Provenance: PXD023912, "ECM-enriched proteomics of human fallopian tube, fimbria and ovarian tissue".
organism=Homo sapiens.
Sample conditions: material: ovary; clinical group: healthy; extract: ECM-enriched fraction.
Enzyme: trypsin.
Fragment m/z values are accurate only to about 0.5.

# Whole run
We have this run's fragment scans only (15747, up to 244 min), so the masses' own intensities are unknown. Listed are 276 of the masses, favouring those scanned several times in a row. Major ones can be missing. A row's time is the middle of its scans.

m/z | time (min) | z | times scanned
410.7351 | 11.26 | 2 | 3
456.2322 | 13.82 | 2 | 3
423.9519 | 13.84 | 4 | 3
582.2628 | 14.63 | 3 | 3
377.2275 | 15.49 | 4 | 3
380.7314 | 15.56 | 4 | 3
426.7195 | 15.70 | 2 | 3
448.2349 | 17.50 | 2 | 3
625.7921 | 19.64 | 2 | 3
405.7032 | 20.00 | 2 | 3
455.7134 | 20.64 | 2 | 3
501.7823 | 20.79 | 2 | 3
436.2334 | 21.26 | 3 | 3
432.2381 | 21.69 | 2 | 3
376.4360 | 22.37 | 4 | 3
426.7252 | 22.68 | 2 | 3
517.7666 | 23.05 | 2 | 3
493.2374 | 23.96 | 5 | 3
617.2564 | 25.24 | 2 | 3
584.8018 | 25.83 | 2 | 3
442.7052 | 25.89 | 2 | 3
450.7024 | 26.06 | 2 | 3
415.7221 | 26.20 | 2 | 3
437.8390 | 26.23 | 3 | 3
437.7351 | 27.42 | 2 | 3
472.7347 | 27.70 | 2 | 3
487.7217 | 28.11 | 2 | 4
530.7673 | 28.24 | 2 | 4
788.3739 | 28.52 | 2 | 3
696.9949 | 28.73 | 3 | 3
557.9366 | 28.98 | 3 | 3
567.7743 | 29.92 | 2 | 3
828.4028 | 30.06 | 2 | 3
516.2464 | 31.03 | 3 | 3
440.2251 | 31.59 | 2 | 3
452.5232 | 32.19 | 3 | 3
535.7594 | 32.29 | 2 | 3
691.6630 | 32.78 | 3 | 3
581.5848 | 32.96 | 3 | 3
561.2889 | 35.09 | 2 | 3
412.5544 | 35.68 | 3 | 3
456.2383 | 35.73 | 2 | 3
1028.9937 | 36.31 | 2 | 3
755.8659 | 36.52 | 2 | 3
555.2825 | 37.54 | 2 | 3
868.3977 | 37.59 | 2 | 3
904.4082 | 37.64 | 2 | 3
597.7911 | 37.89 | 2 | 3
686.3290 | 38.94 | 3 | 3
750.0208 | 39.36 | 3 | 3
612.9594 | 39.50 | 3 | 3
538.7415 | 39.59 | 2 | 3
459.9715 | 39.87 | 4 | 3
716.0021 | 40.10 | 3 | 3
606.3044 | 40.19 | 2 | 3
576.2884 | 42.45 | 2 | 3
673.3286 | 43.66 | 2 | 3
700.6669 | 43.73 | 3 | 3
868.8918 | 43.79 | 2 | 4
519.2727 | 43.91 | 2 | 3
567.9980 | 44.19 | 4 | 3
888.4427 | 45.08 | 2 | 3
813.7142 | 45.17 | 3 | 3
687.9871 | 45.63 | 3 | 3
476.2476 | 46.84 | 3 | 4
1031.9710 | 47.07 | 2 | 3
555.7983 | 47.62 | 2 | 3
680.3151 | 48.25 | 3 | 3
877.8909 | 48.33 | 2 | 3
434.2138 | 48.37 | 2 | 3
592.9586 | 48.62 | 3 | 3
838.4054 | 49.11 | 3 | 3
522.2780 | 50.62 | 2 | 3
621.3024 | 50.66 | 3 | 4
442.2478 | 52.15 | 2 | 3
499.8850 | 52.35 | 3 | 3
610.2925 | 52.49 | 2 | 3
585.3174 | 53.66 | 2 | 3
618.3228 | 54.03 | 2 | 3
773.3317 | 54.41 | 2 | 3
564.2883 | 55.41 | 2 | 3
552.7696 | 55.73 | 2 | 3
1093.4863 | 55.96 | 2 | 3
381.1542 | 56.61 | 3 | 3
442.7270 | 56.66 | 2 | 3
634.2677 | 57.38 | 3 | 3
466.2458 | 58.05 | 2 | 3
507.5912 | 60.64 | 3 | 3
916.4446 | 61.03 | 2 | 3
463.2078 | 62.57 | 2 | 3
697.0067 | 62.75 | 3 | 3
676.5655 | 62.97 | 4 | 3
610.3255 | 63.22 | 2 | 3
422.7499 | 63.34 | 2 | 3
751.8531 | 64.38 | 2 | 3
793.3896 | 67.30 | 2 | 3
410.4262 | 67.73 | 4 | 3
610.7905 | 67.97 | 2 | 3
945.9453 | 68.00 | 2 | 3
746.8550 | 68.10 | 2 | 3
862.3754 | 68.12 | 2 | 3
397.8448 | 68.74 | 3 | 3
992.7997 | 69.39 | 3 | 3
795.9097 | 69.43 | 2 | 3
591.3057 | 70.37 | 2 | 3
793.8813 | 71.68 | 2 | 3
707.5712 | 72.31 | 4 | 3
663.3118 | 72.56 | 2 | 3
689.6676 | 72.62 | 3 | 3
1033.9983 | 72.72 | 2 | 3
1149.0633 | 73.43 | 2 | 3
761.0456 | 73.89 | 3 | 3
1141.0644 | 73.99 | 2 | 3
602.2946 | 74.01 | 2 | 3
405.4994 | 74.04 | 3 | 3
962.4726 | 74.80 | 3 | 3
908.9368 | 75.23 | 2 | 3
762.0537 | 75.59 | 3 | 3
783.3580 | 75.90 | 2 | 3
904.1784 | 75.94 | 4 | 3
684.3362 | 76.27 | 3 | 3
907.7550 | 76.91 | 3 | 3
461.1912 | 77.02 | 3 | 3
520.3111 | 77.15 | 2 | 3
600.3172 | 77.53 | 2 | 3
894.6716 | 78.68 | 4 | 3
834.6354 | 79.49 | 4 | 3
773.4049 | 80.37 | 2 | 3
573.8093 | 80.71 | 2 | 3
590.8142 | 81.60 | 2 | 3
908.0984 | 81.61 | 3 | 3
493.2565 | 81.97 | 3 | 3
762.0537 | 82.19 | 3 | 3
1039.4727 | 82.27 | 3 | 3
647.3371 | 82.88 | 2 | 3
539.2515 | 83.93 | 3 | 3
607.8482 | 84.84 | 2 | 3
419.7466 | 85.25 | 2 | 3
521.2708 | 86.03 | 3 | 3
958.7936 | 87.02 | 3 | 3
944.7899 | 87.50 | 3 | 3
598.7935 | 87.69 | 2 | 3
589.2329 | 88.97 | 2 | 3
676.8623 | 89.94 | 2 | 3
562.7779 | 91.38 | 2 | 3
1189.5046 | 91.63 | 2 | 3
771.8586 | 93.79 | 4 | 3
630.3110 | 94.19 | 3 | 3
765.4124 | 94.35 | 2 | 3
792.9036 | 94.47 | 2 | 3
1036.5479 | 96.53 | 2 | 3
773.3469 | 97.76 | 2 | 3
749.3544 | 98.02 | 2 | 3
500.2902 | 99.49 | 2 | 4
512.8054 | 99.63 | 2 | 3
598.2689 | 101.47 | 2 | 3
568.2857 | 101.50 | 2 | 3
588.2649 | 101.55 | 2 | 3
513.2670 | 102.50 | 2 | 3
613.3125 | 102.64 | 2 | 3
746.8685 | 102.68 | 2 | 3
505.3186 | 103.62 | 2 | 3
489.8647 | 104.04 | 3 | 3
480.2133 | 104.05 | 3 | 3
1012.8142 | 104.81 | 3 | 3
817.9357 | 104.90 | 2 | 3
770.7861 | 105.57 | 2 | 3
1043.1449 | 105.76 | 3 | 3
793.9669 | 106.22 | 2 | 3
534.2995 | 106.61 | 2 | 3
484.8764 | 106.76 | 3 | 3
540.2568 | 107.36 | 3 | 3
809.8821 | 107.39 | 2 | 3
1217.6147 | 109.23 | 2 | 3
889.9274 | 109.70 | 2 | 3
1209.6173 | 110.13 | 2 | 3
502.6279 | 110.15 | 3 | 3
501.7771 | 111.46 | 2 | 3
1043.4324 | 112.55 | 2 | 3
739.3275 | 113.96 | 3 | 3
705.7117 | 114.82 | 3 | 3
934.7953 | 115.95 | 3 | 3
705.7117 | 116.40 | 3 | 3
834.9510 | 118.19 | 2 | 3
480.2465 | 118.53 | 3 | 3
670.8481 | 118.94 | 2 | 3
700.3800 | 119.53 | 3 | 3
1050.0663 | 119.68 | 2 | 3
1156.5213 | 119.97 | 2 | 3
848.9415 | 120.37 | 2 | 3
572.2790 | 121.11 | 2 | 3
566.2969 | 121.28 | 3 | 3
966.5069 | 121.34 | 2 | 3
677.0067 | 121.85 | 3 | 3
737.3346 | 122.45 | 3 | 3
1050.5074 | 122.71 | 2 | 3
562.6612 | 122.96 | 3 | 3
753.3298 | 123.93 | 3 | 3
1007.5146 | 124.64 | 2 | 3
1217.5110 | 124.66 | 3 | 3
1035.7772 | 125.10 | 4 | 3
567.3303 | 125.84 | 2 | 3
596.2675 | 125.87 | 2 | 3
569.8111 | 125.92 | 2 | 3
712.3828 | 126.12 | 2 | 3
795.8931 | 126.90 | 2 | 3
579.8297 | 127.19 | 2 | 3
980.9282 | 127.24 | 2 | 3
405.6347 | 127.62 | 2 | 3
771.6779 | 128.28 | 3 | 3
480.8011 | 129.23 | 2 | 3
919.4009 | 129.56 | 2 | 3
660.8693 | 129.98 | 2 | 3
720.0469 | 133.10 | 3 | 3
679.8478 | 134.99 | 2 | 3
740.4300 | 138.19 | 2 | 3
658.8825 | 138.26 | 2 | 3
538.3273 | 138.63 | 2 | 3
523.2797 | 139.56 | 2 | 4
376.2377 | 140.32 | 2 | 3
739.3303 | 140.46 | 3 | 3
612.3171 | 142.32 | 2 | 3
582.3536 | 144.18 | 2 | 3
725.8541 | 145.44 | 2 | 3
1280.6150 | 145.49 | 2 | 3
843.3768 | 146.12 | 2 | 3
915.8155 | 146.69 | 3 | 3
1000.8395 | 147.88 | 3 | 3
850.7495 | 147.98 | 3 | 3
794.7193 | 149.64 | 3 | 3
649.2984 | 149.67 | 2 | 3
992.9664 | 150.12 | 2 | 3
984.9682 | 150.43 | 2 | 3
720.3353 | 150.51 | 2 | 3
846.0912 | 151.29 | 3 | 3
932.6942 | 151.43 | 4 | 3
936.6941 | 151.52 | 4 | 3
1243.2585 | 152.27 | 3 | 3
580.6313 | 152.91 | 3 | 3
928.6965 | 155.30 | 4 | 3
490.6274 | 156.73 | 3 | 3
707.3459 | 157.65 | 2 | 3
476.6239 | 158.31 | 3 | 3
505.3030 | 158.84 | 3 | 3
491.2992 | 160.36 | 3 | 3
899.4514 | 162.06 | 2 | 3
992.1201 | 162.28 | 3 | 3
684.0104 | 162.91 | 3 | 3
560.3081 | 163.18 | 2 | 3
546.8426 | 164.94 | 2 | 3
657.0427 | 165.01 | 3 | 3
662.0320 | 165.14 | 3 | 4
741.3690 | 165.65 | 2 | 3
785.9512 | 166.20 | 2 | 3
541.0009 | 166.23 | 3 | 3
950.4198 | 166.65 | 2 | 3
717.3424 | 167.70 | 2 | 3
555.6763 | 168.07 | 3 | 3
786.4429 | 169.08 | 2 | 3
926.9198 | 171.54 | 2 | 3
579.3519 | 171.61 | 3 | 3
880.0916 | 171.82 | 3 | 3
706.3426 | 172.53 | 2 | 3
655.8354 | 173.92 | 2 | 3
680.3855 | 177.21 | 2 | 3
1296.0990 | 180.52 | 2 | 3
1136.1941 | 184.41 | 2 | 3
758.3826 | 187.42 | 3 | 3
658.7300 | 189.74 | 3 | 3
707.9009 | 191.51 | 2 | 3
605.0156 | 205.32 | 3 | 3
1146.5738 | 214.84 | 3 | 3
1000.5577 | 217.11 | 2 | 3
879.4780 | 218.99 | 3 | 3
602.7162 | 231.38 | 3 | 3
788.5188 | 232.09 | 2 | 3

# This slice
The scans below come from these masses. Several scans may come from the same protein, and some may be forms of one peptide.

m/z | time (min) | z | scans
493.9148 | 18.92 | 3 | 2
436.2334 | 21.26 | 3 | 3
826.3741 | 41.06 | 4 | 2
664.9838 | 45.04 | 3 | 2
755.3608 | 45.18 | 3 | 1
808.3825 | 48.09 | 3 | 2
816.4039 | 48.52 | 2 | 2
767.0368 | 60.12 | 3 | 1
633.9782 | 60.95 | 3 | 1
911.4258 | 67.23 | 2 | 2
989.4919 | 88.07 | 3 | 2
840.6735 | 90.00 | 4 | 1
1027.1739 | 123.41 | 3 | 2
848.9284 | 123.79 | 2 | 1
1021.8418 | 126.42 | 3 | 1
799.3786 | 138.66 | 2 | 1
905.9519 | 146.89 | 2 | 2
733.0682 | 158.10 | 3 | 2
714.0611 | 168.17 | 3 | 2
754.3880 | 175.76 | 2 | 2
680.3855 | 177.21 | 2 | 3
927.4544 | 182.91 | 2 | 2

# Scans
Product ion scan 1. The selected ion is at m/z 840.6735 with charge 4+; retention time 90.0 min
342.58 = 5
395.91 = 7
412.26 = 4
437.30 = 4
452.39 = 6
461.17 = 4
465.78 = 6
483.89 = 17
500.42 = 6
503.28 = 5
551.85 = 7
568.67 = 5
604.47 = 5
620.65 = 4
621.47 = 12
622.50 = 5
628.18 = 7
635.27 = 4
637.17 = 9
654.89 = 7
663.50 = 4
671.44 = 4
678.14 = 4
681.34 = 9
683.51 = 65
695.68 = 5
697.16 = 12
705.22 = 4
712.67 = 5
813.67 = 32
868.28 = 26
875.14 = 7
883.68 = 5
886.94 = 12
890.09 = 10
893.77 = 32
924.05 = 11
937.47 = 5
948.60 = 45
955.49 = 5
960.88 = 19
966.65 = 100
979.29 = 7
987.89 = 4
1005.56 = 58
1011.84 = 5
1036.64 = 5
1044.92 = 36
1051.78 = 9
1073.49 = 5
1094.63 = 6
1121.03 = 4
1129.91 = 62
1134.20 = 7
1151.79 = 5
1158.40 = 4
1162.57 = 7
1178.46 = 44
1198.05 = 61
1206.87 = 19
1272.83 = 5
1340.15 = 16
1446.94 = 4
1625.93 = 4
Proposed sequence: DGPRGPTGPIGPP[+15.9949]GPAGQPGDKGEGGAP[+15.9949]GLP[+15.9949]GIAGPR 65%
From: Collagen alpha-1(III) chain (COL3A1, P02461), if the peptide is right
Ions assigned:
483.89: y10(2+)
503.28: b11(2+)
551.85: b12(2+)
637.17: b14(2+)
663.50: b7-18
681.34: b7
683.51: y7
697.16: y23(3+)
813.67: b18(2+)
868.28: y19(2+)
960.88: y21(2+)
966.65: y10
1005.56: b11
1044.92: y23(2+)
1094.63: y12
1129.91: y25(2+)
1151.79: y13
1178.46: y26(2+)
1198.05: b27(2+)
1206.87: y27(2+)
1272.83: b14
1340.15: y30(2+)
1625.93: b18

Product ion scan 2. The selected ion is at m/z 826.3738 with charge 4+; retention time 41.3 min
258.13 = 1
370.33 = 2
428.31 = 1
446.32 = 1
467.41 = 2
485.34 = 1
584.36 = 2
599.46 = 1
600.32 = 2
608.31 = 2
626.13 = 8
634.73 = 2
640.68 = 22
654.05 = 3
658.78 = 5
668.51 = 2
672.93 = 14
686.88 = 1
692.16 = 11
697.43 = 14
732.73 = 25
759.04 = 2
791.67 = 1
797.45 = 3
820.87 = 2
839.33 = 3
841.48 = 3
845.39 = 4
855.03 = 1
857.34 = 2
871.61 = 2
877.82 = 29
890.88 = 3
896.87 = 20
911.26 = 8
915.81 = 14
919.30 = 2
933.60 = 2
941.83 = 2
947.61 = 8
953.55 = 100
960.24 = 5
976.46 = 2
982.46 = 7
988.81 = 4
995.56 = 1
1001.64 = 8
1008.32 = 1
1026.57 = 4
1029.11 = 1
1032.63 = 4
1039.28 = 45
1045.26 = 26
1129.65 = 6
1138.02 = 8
Proposed sequence: GMP[+15.9949]GSP[+15.9949]GGPGSDGKP[+15.9949]GPP[+15.9949]GSQGESGRPGP[+15.9949]P[+15.9949]GPSGPR 15%; or GM[+15.9949]PGSP[+15.9949]GGPGSDGKP[+15.9949]GPP[+15.9949]GSQGESGRP[+15.9949]GPP[+15.9949]GPSGPR 15%
From: Collagen alpha-1(III) chain (COL3A1, P02461), if the peptide is right
Ions assigned for the leading candidate:
626.13: y13(2+)
640.68: y20(3+)
697.43: y22(3+)
845.39: y27(3+)
877.82: y28(3+)
896.87: y29(3+)
911.26: y19(2+)
915.81: y30(3+)
953.55: b22-18(2+) or y31(3+)
960.24: y20(2+)
982.46: y32(3+)
988.81: y21(2+)
1039.28: y34(3+)
1045.26: y22(2+)
1138.02: y24(2+)

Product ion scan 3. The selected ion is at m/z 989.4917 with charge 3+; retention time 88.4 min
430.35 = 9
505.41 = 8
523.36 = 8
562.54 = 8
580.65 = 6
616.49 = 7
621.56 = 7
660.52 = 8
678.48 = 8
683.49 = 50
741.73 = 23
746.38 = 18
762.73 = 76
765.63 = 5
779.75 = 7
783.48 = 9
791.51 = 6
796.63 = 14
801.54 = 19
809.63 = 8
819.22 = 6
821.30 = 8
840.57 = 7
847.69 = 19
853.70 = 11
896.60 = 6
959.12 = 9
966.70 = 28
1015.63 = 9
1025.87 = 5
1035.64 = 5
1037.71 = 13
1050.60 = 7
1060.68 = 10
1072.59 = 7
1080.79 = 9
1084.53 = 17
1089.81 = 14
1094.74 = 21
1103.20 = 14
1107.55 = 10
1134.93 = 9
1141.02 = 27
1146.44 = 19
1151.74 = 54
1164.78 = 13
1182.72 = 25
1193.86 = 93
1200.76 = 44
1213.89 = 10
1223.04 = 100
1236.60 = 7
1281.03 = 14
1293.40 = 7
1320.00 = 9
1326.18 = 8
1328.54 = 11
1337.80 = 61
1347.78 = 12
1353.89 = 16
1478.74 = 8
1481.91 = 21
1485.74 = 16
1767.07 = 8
Proposed sequence: GPTGPIGPP[+15.9949]GP[+15.9949]AGQP[+15.9949]GDKGEGGAP[+15.9949]GLP[+15.9949]GIAGPR 30%; or GPTGPIGP[+15.9949]P[+15.9949]GPAGQP[+15.9949]GDKGEGGAP[+15.9949]GLP[+15.9949]GIAGPR 5%
From: Collagen alpha-1(III) chain (COL3A1, P02461), if the peptide is right
Ions assigned for the leading candidate:
505.41: b6-18
523.36: b6
562.54: b7-18
580.65: b7
683.49: y7
796.63: y8
853.70: y9
966.70: y10
1037.71: y11
1060.68: y23(2+) or a13
1094.74: y12
1151.74: y13
1193.86: y26(2+)
1213.89: y27-18(2+)
1223.04: y27(2+)
1320.00: b30(2+)
1337.80: y15

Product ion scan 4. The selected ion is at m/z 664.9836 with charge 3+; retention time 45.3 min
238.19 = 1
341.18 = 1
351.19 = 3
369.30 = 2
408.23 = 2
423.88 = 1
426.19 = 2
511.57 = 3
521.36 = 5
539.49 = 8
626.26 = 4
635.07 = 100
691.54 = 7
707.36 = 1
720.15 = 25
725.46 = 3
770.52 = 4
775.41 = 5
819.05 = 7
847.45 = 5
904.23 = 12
Proposed sequence: SEHTVFIMPPEPPPDDGK 60%
From: DENN domain-containing protein 4C (DENND4C, Q5VZ89), if the peptide is right
Ions assigned:
351.19: b6(2+)
635.07: b11(2+)
720.15: y13(2+)
725.46: y7

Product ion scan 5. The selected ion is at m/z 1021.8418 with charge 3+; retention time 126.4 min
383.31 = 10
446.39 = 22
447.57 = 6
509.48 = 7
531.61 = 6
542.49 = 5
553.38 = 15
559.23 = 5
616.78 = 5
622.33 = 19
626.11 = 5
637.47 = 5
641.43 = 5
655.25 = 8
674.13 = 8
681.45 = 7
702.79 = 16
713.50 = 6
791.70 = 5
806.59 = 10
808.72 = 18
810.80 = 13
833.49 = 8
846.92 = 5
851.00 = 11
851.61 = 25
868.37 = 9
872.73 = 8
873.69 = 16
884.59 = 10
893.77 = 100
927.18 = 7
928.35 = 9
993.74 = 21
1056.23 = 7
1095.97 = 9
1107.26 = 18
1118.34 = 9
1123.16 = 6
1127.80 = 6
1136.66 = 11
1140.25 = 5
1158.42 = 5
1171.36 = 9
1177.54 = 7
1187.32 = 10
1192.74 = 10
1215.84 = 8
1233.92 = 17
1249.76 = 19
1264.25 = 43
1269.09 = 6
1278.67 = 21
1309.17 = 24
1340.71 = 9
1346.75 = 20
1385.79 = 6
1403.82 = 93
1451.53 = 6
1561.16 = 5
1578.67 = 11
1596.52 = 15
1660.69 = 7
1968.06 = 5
Proposed sequence: GIP[+15.9949]GPVGEQGLP[+15.9949]GSP[+15.9949]GPDGPP[+15.9949]GPMGPP[+15.9949]GLPGLK 15%; or GIP[+15.9949]GPVGEQGLP[+15.9949]GSP[+15.9949]GPDGPP[+15.9949]GPMGPPGLP[+15.9949]GLK 5%; or GIP[+15.9949]GPVGEQGLP[+15.9949]GSP[+15.9949]GPDGPP[+15.9949]GPMGP[+15.9949]PGLPGLK 5%
From: Collagen alpha-1(V) chain (COL5A1, P20908), if the peptide is right
Ions assigned for the leading candidate:
674.13: y14(2+)
808.72: y17(2+)
833.49: b9-18
851.61: y9
884.59: y19-18(2+)
893.77: y19(2+)
1107.26: y24(2+) or b24(2+)
1136.66: y12
1171.36: y25(2+)
1249.76: y13
1264.25: y27(2+)
1269.09: b28(2+)
1278.67: b14
1346.75: y14
1385.79: y15-18
1403.82: y15

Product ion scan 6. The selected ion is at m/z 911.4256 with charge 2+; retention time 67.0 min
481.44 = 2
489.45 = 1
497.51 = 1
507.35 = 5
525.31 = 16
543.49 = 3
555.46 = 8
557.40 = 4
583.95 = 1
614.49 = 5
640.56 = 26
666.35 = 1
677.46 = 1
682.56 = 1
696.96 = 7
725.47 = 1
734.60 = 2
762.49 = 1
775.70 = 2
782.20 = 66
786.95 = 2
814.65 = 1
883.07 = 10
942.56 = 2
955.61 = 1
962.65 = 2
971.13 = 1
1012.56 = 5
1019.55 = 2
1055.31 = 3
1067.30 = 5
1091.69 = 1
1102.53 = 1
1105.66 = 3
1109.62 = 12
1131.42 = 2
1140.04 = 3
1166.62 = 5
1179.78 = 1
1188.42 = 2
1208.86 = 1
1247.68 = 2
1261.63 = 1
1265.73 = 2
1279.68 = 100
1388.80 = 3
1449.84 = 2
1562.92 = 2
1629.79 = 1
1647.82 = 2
Proposed sequence: TGTP[+15.9949]GLP[+15.9949]GPP[+15.9949]GPMGPP[+15.9949]GDR 65%
From: Collagen alpha-1(XII) chain (COL12A1, Q99715), if the peptide is right
Ions assigned:
525.31: b6-18
543.49: b6
555.46: y11(2+)
557.40: y5
614.49: y6
640.56: y13(2+)
696.96: y14(2+)
782.20: y16(2+)
962.65: b11-18
1012.56: y10
1109.62: y11
1166.62: y12
1247.68: b14-18
1265.73: b14
1279.68: y13
1449.84: y15
1629.79: b18-18
1647.82: b18

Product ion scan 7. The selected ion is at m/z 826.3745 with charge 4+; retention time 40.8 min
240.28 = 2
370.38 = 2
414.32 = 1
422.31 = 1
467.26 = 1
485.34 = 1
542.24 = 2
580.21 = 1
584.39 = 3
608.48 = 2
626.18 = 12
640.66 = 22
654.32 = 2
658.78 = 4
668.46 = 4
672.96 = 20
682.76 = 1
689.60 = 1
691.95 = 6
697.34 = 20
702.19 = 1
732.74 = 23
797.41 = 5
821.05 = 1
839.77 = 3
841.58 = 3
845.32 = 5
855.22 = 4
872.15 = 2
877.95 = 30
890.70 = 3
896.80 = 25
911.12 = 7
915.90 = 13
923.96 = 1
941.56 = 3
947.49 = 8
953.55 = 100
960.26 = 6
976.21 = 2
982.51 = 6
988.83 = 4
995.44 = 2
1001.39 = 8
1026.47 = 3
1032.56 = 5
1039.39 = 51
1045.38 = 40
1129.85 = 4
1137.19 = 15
Proposed sequence: unknown

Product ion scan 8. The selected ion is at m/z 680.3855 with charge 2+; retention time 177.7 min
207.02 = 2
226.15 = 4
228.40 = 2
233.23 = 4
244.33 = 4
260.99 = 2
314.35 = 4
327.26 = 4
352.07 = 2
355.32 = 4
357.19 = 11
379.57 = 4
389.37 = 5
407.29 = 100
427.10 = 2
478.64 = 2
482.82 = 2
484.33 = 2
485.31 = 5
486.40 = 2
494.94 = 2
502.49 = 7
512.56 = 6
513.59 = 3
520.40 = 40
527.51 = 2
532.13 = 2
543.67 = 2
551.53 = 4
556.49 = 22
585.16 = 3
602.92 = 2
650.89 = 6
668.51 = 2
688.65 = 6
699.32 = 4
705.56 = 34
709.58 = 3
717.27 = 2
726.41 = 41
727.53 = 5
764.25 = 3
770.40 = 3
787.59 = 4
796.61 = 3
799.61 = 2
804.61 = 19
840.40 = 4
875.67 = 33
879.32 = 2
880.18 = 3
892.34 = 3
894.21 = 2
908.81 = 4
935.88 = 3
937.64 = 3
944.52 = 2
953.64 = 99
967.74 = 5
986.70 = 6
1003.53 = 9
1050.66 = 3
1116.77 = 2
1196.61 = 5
Proposed sequence: [+43.0058]-SLLQAVANLPYK 90%
From: Collagen alpha-1(XII) chain (COL12A1, Q99715)
Ions assigned:
226.15: b2-18
244.33: b2
357.19: b3
389.37: y3-18
407.29: y3
485.31: b4
520.40: y4
556.49: b5
705.56: y6
709.58: b7-17
726.41: b7
727.53: b7 isotope
787.59: y7-17
804.61: y7
840.40: b8
875.67: y8
953.64: b9
986.70: y9-17
1003.53: y9
1050.66: b10
1116.77: y10

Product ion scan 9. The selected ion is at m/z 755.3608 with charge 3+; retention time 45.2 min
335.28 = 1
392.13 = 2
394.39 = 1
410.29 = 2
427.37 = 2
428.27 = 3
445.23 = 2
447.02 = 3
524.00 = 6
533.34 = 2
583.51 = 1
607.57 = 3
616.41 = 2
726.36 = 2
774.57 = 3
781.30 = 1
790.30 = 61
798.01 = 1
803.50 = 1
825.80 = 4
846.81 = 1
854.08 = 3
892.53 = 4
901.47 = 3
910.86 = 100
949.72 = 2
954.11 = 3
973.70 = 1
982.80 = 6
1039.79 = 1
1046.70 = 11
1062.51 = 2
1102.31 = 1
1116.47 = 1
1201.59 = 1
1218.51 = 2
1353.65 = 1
Proposed sequence: GENGSP[+15.9949]GAPGAP[+15.9949]GHPGPP[+15.9949]GPVGPAGK 25%
From: Collagen alpha-1(III) chain (COL3A1, P02461), if the peptide is right
Ions assigned:
428.27: b5-17
447.02: y10(2+)
524.00: y12(2+)
790.30: y18(2+)
825.80: y19(2+)
854.08: y20(2+)
892.53: y10
901.47: y21-18(2+)
910.86: y21(2+)
954.11: y22(2+)
982.80: y23(2+)
1046.70: y12
1218.51: b14

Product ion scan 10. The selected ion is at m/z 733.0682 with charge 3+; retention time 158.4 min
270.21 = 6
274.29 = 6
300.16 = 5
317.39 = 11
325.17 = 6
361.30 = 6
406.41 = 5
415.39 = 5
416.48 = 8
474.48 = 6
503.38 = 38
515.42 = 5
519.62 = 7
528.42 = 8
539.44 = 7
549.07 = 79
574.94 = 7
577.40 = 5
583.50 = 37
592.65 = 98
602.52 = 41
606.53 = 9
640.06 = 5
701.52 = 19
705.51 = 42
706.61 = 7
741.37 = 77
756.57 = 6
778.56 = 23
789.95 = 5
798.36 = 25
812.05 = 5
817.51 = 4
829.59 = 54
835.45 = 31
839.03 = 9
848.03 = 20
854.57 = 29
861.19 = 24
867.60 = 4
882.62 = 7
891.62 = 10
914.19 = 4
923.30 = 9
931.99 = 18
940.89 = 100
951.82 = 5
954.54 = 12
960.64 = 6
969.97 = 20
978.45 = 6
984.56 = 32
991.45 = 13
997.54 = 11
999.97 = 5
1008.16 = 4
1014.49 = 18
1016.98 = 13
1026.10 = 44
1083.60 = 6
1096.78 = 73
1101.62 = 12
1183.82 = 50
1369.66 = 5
Proposed sequence: DTTPLNVLC[+57.0215]SPGIQVVSVGIK 99%
From: Collagen alpha-1(VI) chain (COL6A1, P12109)
Ions assigned:
300.16: b3-18
317.39: y3
416.48: y4
503.38: y5
528.42: b5
549.07: y11(2+)
583.50: y12-18(2+)
592.65: y12(2+)
602.52: y6
701.52: y7
741.37: b7
778.56: y15(2+)
798.36: b15(2+)
829.59: y8
835.45: y16(2+)
839.03: b16-18(2+)
848.03: b16(2+)
854.57: b8
882.62: b17-18(2+)
891.62: b17(2+)
940.89: y18(2+) or b18(2+)
960.64: b19-18(2+)
969.97: b19(2+)
991.45: y19(2+)
997.54: b9-17
1014.49: b9
1026.10: b20(2+)
1083.60: b10-18
1096.78: y11
1101.62: b10
1183.82: y12

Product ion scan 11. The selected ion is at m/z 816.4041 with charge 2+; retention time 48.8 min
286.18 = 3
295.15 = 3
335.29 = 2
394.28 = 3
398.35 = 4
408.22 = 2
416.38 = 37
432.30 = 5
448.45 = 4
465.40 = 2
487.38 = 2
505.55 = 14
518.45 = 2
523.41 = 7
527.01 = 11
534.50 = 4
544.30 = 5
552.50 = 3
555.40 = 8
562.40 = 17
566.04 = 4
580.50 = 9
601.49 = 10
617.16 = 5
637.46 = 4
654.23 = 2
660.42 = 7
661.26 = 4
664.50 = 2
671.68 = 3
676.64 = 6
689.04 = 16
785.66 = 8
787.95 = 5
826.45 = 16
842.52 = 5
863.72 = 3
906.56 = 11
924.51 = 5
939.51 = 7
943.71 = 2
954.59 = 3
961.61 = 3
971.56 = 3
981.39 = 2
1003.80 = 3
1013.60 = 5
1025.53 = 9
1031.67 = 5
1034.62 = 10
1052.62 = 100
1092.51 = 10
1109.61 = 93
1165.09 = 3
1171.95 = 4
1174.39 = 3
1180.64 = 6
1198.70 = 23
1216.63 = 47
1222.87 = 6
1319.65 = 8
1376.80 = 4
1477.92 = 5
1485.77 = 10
Proposed sequence: GPTGPIGP[+15.9949]P[+15.9949]GPAGQPGDK 70%
From: Collagen alpha-1(III) chain (COL3A1, P02461), if the peptide is right
Ions assigned:
295.15: b4-18
398.35: y4-18
416.38: y4
505.55: b6-18
523.41: b6
527.01: y11(2+)
544.30: y5
552.50: a7
555.40: y12(2+)
562.40: b7-18
580.50: b7
601.49: y6
660.42: y14(2+)
689.04: y15(2+)
787.95: y17(2+)
826.45: y9
863.72: b10
939.51: y10
1013.60: b12-18
1031.67: b12
1034.62: y11-18
1052.62: y11
1092.51: y12-17
1109.61: y12
1198.70: b14-18
1216.63: b14
1222.87: y13
1319.65: y14
1376.80: y15
1477.92: y16
1485.77: b17

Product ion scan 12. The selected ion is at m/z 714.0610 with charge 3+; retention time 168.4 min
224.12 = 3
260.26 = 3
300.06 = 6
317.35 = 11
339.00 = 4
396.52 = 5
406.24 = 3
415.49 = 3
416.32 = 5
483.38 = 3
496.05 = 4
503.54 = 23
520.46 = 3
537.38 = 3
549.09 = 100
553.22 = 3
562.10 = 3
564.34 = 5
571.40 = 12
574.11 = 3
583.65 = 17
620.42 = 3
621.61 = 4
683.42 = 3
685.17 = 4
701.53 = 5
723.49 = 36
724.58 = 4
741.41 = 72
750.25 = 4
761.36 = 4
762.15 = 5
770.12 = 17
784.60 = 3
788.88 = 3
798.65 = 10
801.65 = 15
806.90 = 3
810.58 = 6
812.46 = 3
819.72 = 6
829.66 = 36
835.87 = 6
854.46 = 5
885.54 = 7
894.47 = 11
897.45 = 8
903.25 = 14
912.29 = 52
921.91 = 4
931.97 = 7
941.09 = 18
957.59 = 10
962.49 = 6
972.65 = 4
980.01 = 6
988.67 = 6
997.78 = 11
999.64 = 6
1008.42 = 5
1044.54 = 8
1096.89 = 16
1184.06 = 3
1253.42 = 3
Relative to scan 10, the neutral mass is about 57.02 Da lighter. Shared peaks include that scan's b7, y3, y4, y5, y7, y8, y11 and y11(2+). Shifted by that mass, divided by the ion's charge: that scan's b9 to 957.59, b10 to 1044.54, b15(2+) to 770.12, b16(2+) to 819.72, b19(2+) to 941.09.
Proposed sequence: DTTPLNVLCSPGIQVVSVGIK 99%
From: Collagen alpha-1(VI) chain (COL6A1, P12109)
Ions assigned:
260.26: y2
317.35: y3
416.32: y4
503.54: y5
549.09: y11(2+)
571.40: b11(2+)
583.65: y12-18(2+)
701.53: y7
723.49: b7-18
724.58: b7-18 isotope
741.41: b7
750.25: y15(2+)
770.12: b15(2+)
819.72: b16(2+)
829.66: y8
903.25: y18-18(2+)
912.29: y18(2+)
941.09: b19(2+)
957.59: b9
997.78: b20(2+)
999.64: y10
1044.54: b10
1096.89: y11

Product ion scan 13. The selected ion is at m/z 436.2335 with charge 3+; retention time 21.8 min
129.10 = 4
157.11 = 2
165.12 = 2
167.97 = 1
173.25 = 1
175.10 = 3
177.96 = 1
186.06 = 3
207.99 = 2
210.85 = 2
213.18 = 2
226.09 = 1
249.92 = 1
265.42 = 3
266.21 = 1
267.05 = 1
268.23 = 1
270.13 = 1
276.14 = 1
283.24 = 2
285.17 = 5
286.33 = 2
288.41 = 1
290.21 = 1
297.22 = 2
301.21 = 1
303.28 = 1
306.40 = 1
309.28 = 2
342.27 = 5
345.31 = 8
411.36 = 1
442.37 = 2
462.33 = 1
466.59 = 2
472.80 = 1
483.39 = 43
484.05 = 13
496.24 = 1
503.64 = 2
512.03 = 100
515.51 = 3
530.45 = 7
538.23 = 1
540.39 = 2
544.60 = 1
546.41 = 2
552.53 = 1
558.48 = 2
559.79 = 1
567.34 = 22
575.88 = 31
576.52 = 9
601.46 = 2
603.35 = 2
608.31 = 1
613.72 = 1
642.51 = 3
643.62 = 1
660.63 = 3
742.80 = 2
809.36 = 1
Proposed sequence: GVQGPP[+15.9949]GPAGKP[+15.9949]GR 65%; or GVQGPPGP[+15.9949]AGKP[+15.9949]GR 5%
From: Collagen alpha-1(V) chain (COL5A1, P20908), if the peptide is right
Ions assigned for the leading candidate:
129.10: a2
175.10: y1
285.17: b3
342.27: b4
345.31: y3
483.39: y10(2+)
512.03: y11(2+)
530.45: y5
575.88: y12(2+)
601.46: y6

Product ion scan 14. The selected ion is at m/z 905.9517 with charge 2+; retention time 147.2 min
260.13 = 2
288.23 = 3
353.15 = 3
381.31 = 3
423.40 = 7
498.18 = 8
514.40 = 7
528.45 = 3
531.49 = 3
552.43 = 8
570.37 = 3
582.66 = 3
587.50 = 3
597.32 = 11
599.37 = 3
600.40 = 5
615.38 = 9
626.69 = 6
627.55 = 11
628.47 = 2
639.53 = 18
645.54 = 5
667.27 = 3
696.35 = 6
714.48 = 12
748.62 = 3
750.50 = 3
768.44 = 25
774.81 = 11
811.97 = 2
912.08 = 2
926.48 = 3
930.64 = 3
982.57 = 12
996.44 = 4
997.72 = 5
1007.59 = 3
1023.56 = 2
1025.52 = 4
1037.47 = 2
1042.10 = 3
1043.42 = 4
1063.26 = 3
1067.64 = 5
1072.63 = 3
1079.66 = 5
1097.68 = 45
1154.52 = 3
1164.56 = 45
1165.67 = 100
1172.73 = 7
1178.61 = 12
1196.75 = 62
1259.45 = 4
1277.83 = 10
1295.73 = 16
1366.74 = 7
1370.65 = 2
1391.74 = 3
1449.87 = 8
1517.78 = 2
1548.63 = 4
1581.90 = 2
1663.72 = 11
Proposed sequence: EVSEAVVDTLESEYLK 99%
From: Basement membrane-specific heparan sulfate proteoglycan core protein (HSPG2, P98160)
Ions assigned:
288.23: a3
423.40: y3
552.43: y4
587.50: a6
597.32: b6-18
615.38: b6
639.53: y5
714.48: b7
748.62: y13(2+)
750.50: y6-18
768.44: y6
930.64: b9
982.57: y8
1079.66: y9-18
1097.68: y9
1172.73: b11
1178.61: y10-18
1196.75: y10
1277.83: y11-18
1295.73: y11
1366.74: y12
1370.65: b13-18

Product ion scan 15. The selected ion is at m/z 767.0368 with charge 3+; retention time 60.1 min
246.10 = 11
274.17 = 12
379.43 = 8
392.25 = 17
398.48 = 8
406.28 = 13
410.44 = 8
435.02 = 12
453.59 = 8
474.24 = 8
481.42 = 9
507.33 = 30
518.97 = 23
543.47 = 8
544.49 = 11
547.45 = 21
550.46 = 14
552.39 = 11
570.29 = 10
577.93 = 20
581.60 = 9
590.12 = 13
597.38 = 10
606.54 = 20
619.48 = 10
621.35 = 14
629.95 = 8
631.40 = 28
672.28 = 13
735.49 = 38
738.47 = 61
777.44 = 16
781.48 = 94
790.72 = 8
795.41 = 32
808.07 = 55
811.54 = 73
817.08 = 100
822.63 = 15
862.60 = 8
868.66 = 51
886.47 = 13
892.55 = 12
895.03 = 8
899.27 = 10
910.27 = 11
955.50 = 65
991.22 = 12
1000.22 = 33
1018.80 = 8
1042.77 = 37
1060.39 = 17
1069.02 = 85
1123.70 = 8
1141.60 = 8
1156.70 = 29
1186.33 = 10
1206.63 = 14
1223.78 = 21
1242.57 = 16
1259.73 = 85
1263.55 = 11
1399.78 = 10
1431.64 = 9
Proposed sequence: GEGGPP[+15.9949]GVAGPP[+15.9949]GGSGPAGP[+15.9949]P[+15.9949]GPQGVK 45%; or GEGGPP[+15.9949]GVAGPP[+15.9949]GGSGPAGPP[+15.9949]GP[+15.9949]QGVK 25%
From: Collagen alpha-1(III) chain (COL3A1, P02461), if the peptide is right
Ions assigned for the leading candidate:
246.10: y2
406.28: y8(2+)
435.02: y9(2+)
518.97: y11(2+)
547.45: y12(2+)
550.46: b7-18
619.48: y14(2+)
738.47: b9
777.44: b10-18
781.48: y18(2+)
795.41: b10
808.07: y19-18(2+)
811.54: y8
817.08: y19(2+)
868.66: y9
892.55: b11
895.03: y21(2+)
1000.22: y23(2+)
1018.80: b25-18(2+) or y11-18
1206.63: b15
1263.55: b16
1431.64: b18

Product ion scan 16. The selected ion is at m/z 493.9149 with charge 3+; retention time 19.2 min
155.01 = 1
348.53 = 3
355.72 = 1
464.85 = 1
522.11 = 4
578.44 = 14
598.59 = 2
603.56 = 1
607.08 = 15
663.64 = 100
Proposed sequence: GPP[+15.9949]GP[+15.9949]P[+15.9949]GRP[+15.9949]GNSGIR 40%
From: Collagen alpha-1(XII) chain (COL12A1, Q99715), if the peptide is right
Ions assigned:
155.01: b2
348.53: y10(3+)
522.11: y10(2+)
578.44: y11(2+)
607.08: y12(2+)
663.64: y13(2+)

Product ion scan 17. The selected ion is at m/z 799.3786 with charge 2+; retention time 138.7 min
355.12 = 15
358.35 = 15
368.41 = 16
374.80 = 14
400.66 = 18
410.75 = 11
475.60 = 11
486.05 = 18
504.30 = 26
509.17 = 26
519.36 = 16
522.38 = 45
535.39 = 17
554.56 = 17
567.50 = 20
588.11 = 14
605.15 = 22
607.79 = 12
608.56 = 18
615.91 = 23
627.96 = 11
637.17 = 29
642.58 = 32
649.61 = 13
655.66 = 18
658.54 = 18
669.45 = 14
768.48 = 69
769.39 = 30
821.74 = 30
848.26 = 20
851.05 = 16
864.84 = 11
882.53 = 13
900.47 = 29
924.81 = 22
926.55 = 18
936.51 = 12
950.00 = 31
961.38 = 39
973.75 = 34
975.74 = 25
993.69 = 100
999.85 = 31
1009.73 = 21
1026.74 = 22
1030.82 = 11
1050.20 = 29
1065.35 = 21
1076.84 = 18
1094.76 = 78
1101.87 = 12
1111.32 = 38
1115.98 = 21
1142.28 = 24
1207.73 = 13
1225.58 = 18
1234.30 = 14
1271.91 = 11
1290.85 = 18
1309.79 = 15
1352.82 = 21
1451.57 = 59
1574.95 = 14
Proposed sequence: [+43.0058]-GGNTMTGDAIDYLVK 90%
From: Collagen alpha-1(XII) chain (COL12A1, Q99715)
Ions assigned:
355.12: b4-18
504.30: b5
522.38: y4
588.11: b6-17
605.15: b6
821.74: y7
848.26: b9
936.51: y8
961.38: b10
993.69: y9
1094.76: y10
1207.73: y11-18
1225.58: y11
1309.79: y12-17
1352.82: b13
1451.57: b14

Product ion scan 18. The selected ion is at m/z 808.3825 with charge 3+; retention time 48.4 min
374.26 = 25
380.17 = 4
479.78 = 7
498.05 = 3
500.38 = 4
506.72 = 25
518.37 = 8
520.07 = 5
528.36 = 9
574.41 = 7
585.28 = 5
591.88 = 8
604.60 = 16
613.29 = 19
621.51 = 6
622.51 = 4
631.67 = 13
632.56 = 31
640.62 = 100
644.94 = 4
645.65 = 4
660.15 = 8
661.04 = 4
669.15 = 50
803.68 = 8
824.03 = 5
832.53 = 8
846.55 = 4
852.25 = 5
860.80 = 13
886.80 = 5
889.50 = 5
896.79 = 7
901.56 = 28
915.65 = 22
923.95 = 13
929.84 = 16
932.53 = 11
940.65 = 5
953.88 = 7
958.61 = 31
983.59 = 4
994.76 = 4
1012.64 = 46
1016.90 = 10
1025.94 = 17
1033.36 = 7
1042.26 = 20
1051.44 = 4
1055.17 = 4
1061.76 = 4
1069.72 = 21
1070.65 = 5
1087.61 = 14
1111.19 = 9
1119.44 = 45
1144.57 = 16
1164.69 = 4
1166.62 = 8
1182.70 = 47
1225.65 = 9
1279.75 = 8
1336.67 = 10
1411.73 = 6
Proposed sequence: GEPGPQGHAGAQGPP[+15.9949]GPP[+15.9949]GINGSP[+15.9949]GGK 75%
From: Collagen alpha-1(III) chain (COL3A1, P02461), if the peptide is right
Ions assigned:
374.26: y4
500.38: y6-18
518.37: y6
591.88: y13(2+)
621.51: b14(2+)
631.67: y14-18(2+)
632.56: y7
640.62: y14(2+)
669.15: y15(2+)
832.53: y19(2+)
896.79: b20(2+)
915.65: y10
929.84: y21(2+)
953.88: b21(2+)
994.76: y11-18
1012.64: y11
1025.94: b23(2+)
1042.26: y23(2+)
1061.76: y24-18(2+)
1069.72: y12
1087.61: b12
1119.44: y25(2+)
1144.57: b13
1164.69: y13-18
1182.70: y13
1279.75: y14
1336.67: y15
1411.73: b16

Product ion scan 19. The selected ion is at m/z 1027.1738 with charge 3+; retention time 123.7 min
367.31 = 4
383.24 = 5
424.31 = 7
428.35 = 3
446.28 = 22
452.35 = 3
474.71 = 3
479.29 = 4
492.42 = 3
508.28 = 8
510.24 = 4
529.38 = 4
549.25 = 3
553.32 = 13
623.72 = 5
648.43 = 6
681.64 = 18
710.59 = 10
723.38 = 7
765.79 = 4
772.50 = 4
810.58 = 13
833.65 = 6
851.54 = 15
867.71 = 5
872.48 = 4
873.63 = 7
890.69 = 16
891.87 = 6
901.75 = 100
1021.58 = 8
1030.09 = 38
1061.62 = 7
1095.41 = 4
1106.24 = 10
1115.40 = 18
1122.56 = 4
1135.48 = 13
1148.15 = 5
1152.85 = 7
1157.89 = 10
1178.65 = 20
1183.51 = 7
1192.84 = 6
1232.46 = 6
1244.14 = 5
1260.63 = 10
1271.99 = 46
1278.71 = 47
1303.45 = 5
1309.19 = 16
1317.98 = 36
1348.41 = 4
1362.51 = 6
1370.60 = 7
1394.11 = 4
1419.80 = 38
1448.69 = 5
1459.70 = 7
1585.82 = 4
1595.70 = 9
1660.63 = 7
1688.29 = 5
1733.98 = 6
Proposed sequence: GIP[+15.9949]GPVGEQGLP[+15.9949]GSP[+15.9949]GPDGP[+15.9949]PGPMGP[+15.9949]P[+15.9949]GLPGLK 20%; or GIP[+15.9949]GPVGEQGLP[+15.9949]GSP[+15.9949]GPDGP[+15.9949]PGPMGP[+15.9949]PGLP[+15.9949]GLK 15%
From: Collagen alpha-1(V) chain (COL5A1, P20908), if the peptide is right
Ions assigned for the leading candidate:
710.59: y15(2+)
723.38: b8
810.58: y8
851.54: b9
901.75: y19(2+)
1021.58: b11
1030.09: y22(2+)
1106.24: y24-18(2+)
1115.40: y24(2+)
1135.48: b25(2+)
1260.63: b14-18
1271.99: y27(2+)
1278.71: b14
1419.80: y15
1448.69: b16

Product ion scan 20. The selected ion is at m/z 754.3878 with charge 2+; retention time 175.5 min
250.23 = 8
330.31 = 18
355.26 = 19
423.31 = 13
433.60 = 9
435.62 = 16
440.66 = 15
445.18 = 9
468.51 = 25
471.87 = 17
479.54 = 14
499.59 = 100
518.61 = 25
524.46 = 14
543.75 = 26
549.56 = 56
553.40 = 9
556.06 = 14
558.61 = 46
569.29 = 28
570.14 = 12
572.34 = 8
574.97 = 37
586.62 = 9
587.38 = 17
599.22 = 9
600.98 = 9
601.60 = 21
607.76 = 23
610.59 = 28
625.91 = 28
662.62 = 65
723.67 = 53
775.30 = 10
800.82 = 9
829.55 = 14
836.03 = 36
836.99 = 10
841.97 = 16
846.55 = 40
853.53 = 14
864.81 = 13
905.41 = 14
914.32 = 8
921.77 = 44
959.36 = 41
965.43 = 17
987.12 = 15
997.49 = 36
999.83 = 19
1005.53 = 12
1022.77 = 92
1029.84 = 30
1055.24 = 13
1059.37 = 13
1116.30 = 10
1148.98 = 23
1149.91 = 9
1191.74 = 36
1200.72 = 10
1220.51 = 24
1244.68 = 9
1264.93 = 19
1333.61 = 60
Proposed sequence: [+43.0058]-GGNTLTGMALNFIR 80%
From: Collagen alpha-1(XII) chain (COL12A1, Q99715), if the peptide is right
Ions assigned:
355.26: b4-18
435.62: y3
468.51: b5-18
549.56: y4
587.38: b6
662.62: y5
829.55: b9-17
846.55: b9
864.81: y7
921.77: y8
1022.77: y9
1333.61: b13

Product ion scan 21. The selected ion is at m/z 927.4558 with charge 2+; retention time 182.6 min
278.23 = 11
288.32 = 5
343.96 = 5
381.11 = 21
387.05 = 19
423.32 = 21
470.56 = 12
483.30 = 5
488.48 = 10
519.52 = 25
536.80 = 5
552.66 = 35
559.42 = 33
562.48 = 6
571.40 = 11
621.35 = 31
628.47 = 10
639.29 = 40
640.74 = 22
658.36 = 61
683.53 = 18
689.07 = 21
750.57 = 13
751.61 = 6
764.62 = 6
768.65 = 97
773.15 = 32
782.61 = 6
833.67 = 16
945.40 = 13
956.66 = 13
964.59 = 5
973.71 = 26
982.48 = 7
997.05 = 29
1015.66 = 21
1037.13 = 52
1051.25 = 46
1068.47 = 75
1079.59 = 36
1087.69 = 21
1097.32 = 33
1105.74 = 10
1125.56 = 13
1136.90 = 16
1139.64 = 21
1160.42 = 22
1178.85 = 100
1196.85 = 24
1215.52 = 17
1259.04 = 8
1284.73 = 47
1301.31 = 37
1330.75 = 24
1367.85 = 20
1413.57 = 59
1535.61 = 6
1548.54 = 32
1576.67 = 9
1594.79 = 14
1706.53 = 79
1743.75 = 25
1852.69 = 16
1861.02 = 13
Compared with scan 14, this peptide measures about 43.01 Da heavier. Shared peaks include scan 14's y3, y4, y5, y6, y8 and y10. Moved by the same mass: that scan's b6 to 658.36, b9 to 973.71, b11 to 1215.52.
Proposed sequence: [+43.0058]-EVSEAVVDTLESEYLK 90%
From: Basement membrane-specific heparan sulfate proteoglycan core protein (HSPG2, P98160)
Ions assigned:
423.32: y3
470.56: b4-18
488.48: b4
552.66: y4
559.42: b5
639.29: y5
658.36: b6
750.57: y6-18
768.65: y6
964.59: y8-18
973.71: b9
982.48: y8
1196.85: y10
1215.52: b11
1284.73: b12-18
1594.79: b14

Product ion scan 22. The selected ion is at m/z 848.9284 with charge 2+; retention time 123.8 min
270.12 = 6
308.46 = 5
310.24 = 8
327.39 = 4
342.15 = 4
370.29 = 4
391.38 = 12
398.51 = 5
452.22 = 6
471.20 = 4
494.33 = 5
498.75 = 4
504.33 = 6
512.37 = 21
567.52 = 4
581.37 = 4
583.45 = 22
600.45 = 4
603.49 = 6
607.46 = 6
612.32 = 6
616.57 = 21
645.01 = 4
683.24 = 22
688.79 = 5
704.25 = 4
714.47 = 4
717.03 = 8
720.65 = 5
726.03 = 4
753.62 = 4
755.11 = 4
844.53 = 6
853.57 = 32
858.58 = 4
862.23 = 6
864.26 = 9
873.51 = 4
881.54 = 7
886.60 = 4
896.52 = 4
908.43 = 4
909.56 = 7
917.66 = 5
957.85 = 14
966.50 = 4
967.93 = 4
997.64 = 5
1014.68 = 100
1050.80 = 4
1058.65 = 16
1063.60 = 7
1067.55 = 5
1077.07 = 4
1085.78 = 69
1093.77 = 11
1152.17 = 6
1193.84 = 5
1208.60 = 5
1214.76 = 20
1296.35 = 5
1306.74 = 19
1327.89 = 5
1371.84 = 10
Proposed sequence: [+43.0058]-GPGDLEAPSNLVISER 85%
From: Collagen alpha-1(XII) chain (COL12A1, Q99715)
Ions assigned:
342.15: a4
370.29: b4
391.38: y3
504.33: y4
603.49: y5
612.32: b6
683.24: b7
917.66: y8
997.64: y9-17
1014.68: y9
1085.78: y10
1214.76: y11
1306.74: b13
1327.89: y12

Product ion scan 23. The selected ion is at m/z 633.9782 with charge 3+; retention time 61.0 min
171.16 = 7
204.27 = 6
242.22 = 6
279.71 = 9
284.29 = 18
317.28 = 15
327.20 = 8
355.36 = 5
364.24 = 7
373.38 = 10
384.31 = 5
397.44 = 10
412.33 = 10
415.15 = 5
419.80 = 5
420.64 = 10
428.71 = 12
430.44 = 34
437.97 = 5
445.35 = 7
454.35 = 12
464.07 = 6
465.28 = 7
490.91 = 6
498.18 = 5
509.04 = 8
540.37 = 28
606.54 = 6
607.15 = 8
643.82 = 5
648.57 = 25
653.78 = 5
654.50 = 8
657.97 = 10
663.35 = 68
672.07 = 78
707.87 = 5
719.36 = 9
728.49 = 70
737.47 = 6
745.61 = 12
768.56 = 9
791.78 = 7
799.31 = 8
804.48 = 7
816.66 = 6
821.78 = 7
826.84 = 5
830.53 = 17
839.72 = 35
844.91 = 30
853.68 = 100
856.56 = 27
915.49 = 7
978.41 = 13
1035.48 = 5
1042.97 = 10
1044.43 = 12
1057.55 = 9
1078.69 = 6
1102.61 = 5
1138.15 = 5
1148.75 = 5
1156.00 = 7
Proposed sequence: GHP[+15.9949]GP[+15.9949]P[+15.9949]GPP[+15.9949]GEQGLP[+15.9949]GLAGK 45%; or GHP[+15.9949]GPP[+15.9949]GP[+15.9949]P[+15.9949]GEQGLP[+15.9949]GLAGK 20%
From: Collagen alpha-1(V) chain (COL5A1, P20908), if the peptide is right
Ions assigned for the leading candidate:
204.27: y2
373.38: b8(2+)
445.35: y5
540.37: y6-18
606.54: b13-18(2+)
648.57: b7
654.50: y7-17
672.07: b14(2+)
728.49: y8 or b15(2+)
745.61: b8
768.56: y16(2+)
830.53: a9
853.68: y18(2+)
856.56: y9
915.49: b10
1044.43: b11

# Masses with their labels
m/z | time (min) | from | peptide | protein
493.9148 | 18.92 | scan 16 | GPP[+15.9949]GP[+15.9949]P[+15.9949]GRP[+15.9949]GNSGIR (only a guess) | COL12A1, if the peptide is right
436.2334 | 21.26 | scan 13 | GVQGPP[+15.9949]GPAGKP[+15.9949]GR (uncertain) | COL5A1, if the peptide is right
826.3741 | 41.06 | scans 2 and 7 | GMP[+15.9949]GSP[+15.9949]GGPGSDGKP[+15.9949]GPP[+15.9949]GSQGESGRPGP[+15.9949]P[+15.9949]GPSGPR (only a guess) | COL3A1, if the peptide is right
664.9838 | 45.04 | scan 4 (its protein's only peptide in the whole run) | SEHTVFIMPPEPPPDDGK (uncertain) | DENND4C, if the peptide is right (rests on one peptide)
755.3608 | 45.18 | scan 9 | GENGSP[+15.9949]GAPGAP[+15.9949]GHPGPP[+15.9949]GPVGPAGK (only a guess) | COL3A1, if the peptide is right
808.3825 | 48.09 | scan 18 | GEPGPQGHAGAQGPP[+15.9949]GPP[+15.9949]GINGSP[+15.9949]GGK (uncertain) | COL3A1, if the peptide is right
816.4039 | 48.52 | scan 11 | GPTGPIGP[+15.9949]P[+15.9949]GPAGQPGDK (uncertain) | COL3A1, if the peptide is right
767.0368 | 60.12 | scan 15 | GEGGPP[+15.9949]GVAGPP[+15.9949]GGSGPAGP[+15.9949]P[+15.9949]GPQGVK (only a guess) | COL3A1, if the peptide is right
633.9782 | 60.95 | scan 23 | GHP[+15.9949]GP[+15.9949]P[+15.9949]GPP[+15.9949]GEQGLP[+15.9949]GLAGK (only a guess) | COL5A1, if the peptide is right
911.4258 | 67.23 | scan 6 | TGTP[+15.9949]GLP[+15.9949]GPP[+15.9949]GPMGPP[+15.9949]GDR (uncertain) | COL12A1, if the peptide is right
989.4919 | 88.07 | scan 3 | GPTGPIGPP[+15.9949]GP[+15.9949]AGQP[+15.9949]GDKGEGGAP[+15.9949]GLP[+15.9949]GIAGPR (only a guess) | COL3A1, if the peptide is right
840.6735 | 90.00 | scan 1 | DGPRGPTGPIGPP[+15.9949]GPAGQPGDKGEGGAP[+15.9949]GLP[+15.9949]GIAGPR (uncertain) | COL3A1, if the peptide is right
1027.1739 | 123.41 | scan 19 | GIP[+15.9949]GPVGEQGLP[+15.9949]GSP[+15.9949]GPDGP[+15.9949]PGPMGP[+15.9949]P[+15.9949]GLPGLK (only a guess) | COL5A1, if the peptide is right
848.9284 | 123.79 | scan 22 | [+43.0058]-GPGDLEAPSNLVISER | COL12A1
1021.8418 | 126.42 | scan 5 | GIP[+15.9949]GPVGEQGLP[+15.9949]GSP[+15.9949]GPDGPP[+15.9949]GPMGPP[+15.9949]GLPGLK (only a guess) | COL5A1, if the peptide is right
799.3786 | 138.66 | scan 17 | [+43.0058]-GGNTMTGDAIDYLVK | COL12A1
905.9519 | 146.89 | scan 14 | EVSEAVVDTLESEYLK | HSPG2
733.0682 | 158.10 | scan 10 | DTTPLNVLC[+57.0215]SPGIQVVSVGIK | COL6A1
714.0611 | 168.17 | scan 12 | DTTPLNVLCSPGIQVVSVGIK | COL6A1
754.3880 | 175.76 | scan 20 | [+43.0058]-GGNTLTGMALNFIR (uncertain) | COL12A1, if the peptide is right
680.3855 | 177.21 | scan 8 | [+43.0058]-SLLQAVANLPYK | COL12A1
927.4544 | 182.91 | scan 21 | [+43.0058]-EVSEAVVDTLESEYLK | HSPG2

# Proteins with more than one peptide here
- Scans 8, 17 and 22: 3 peptides of Collagen alpha-1(XII) chain (COL12A1, Q99715). These scans cover residues 214-228, 1261-1272 and 1381-1396 of its 3063 residues. Scans 6, 16 and 20 may belong here too.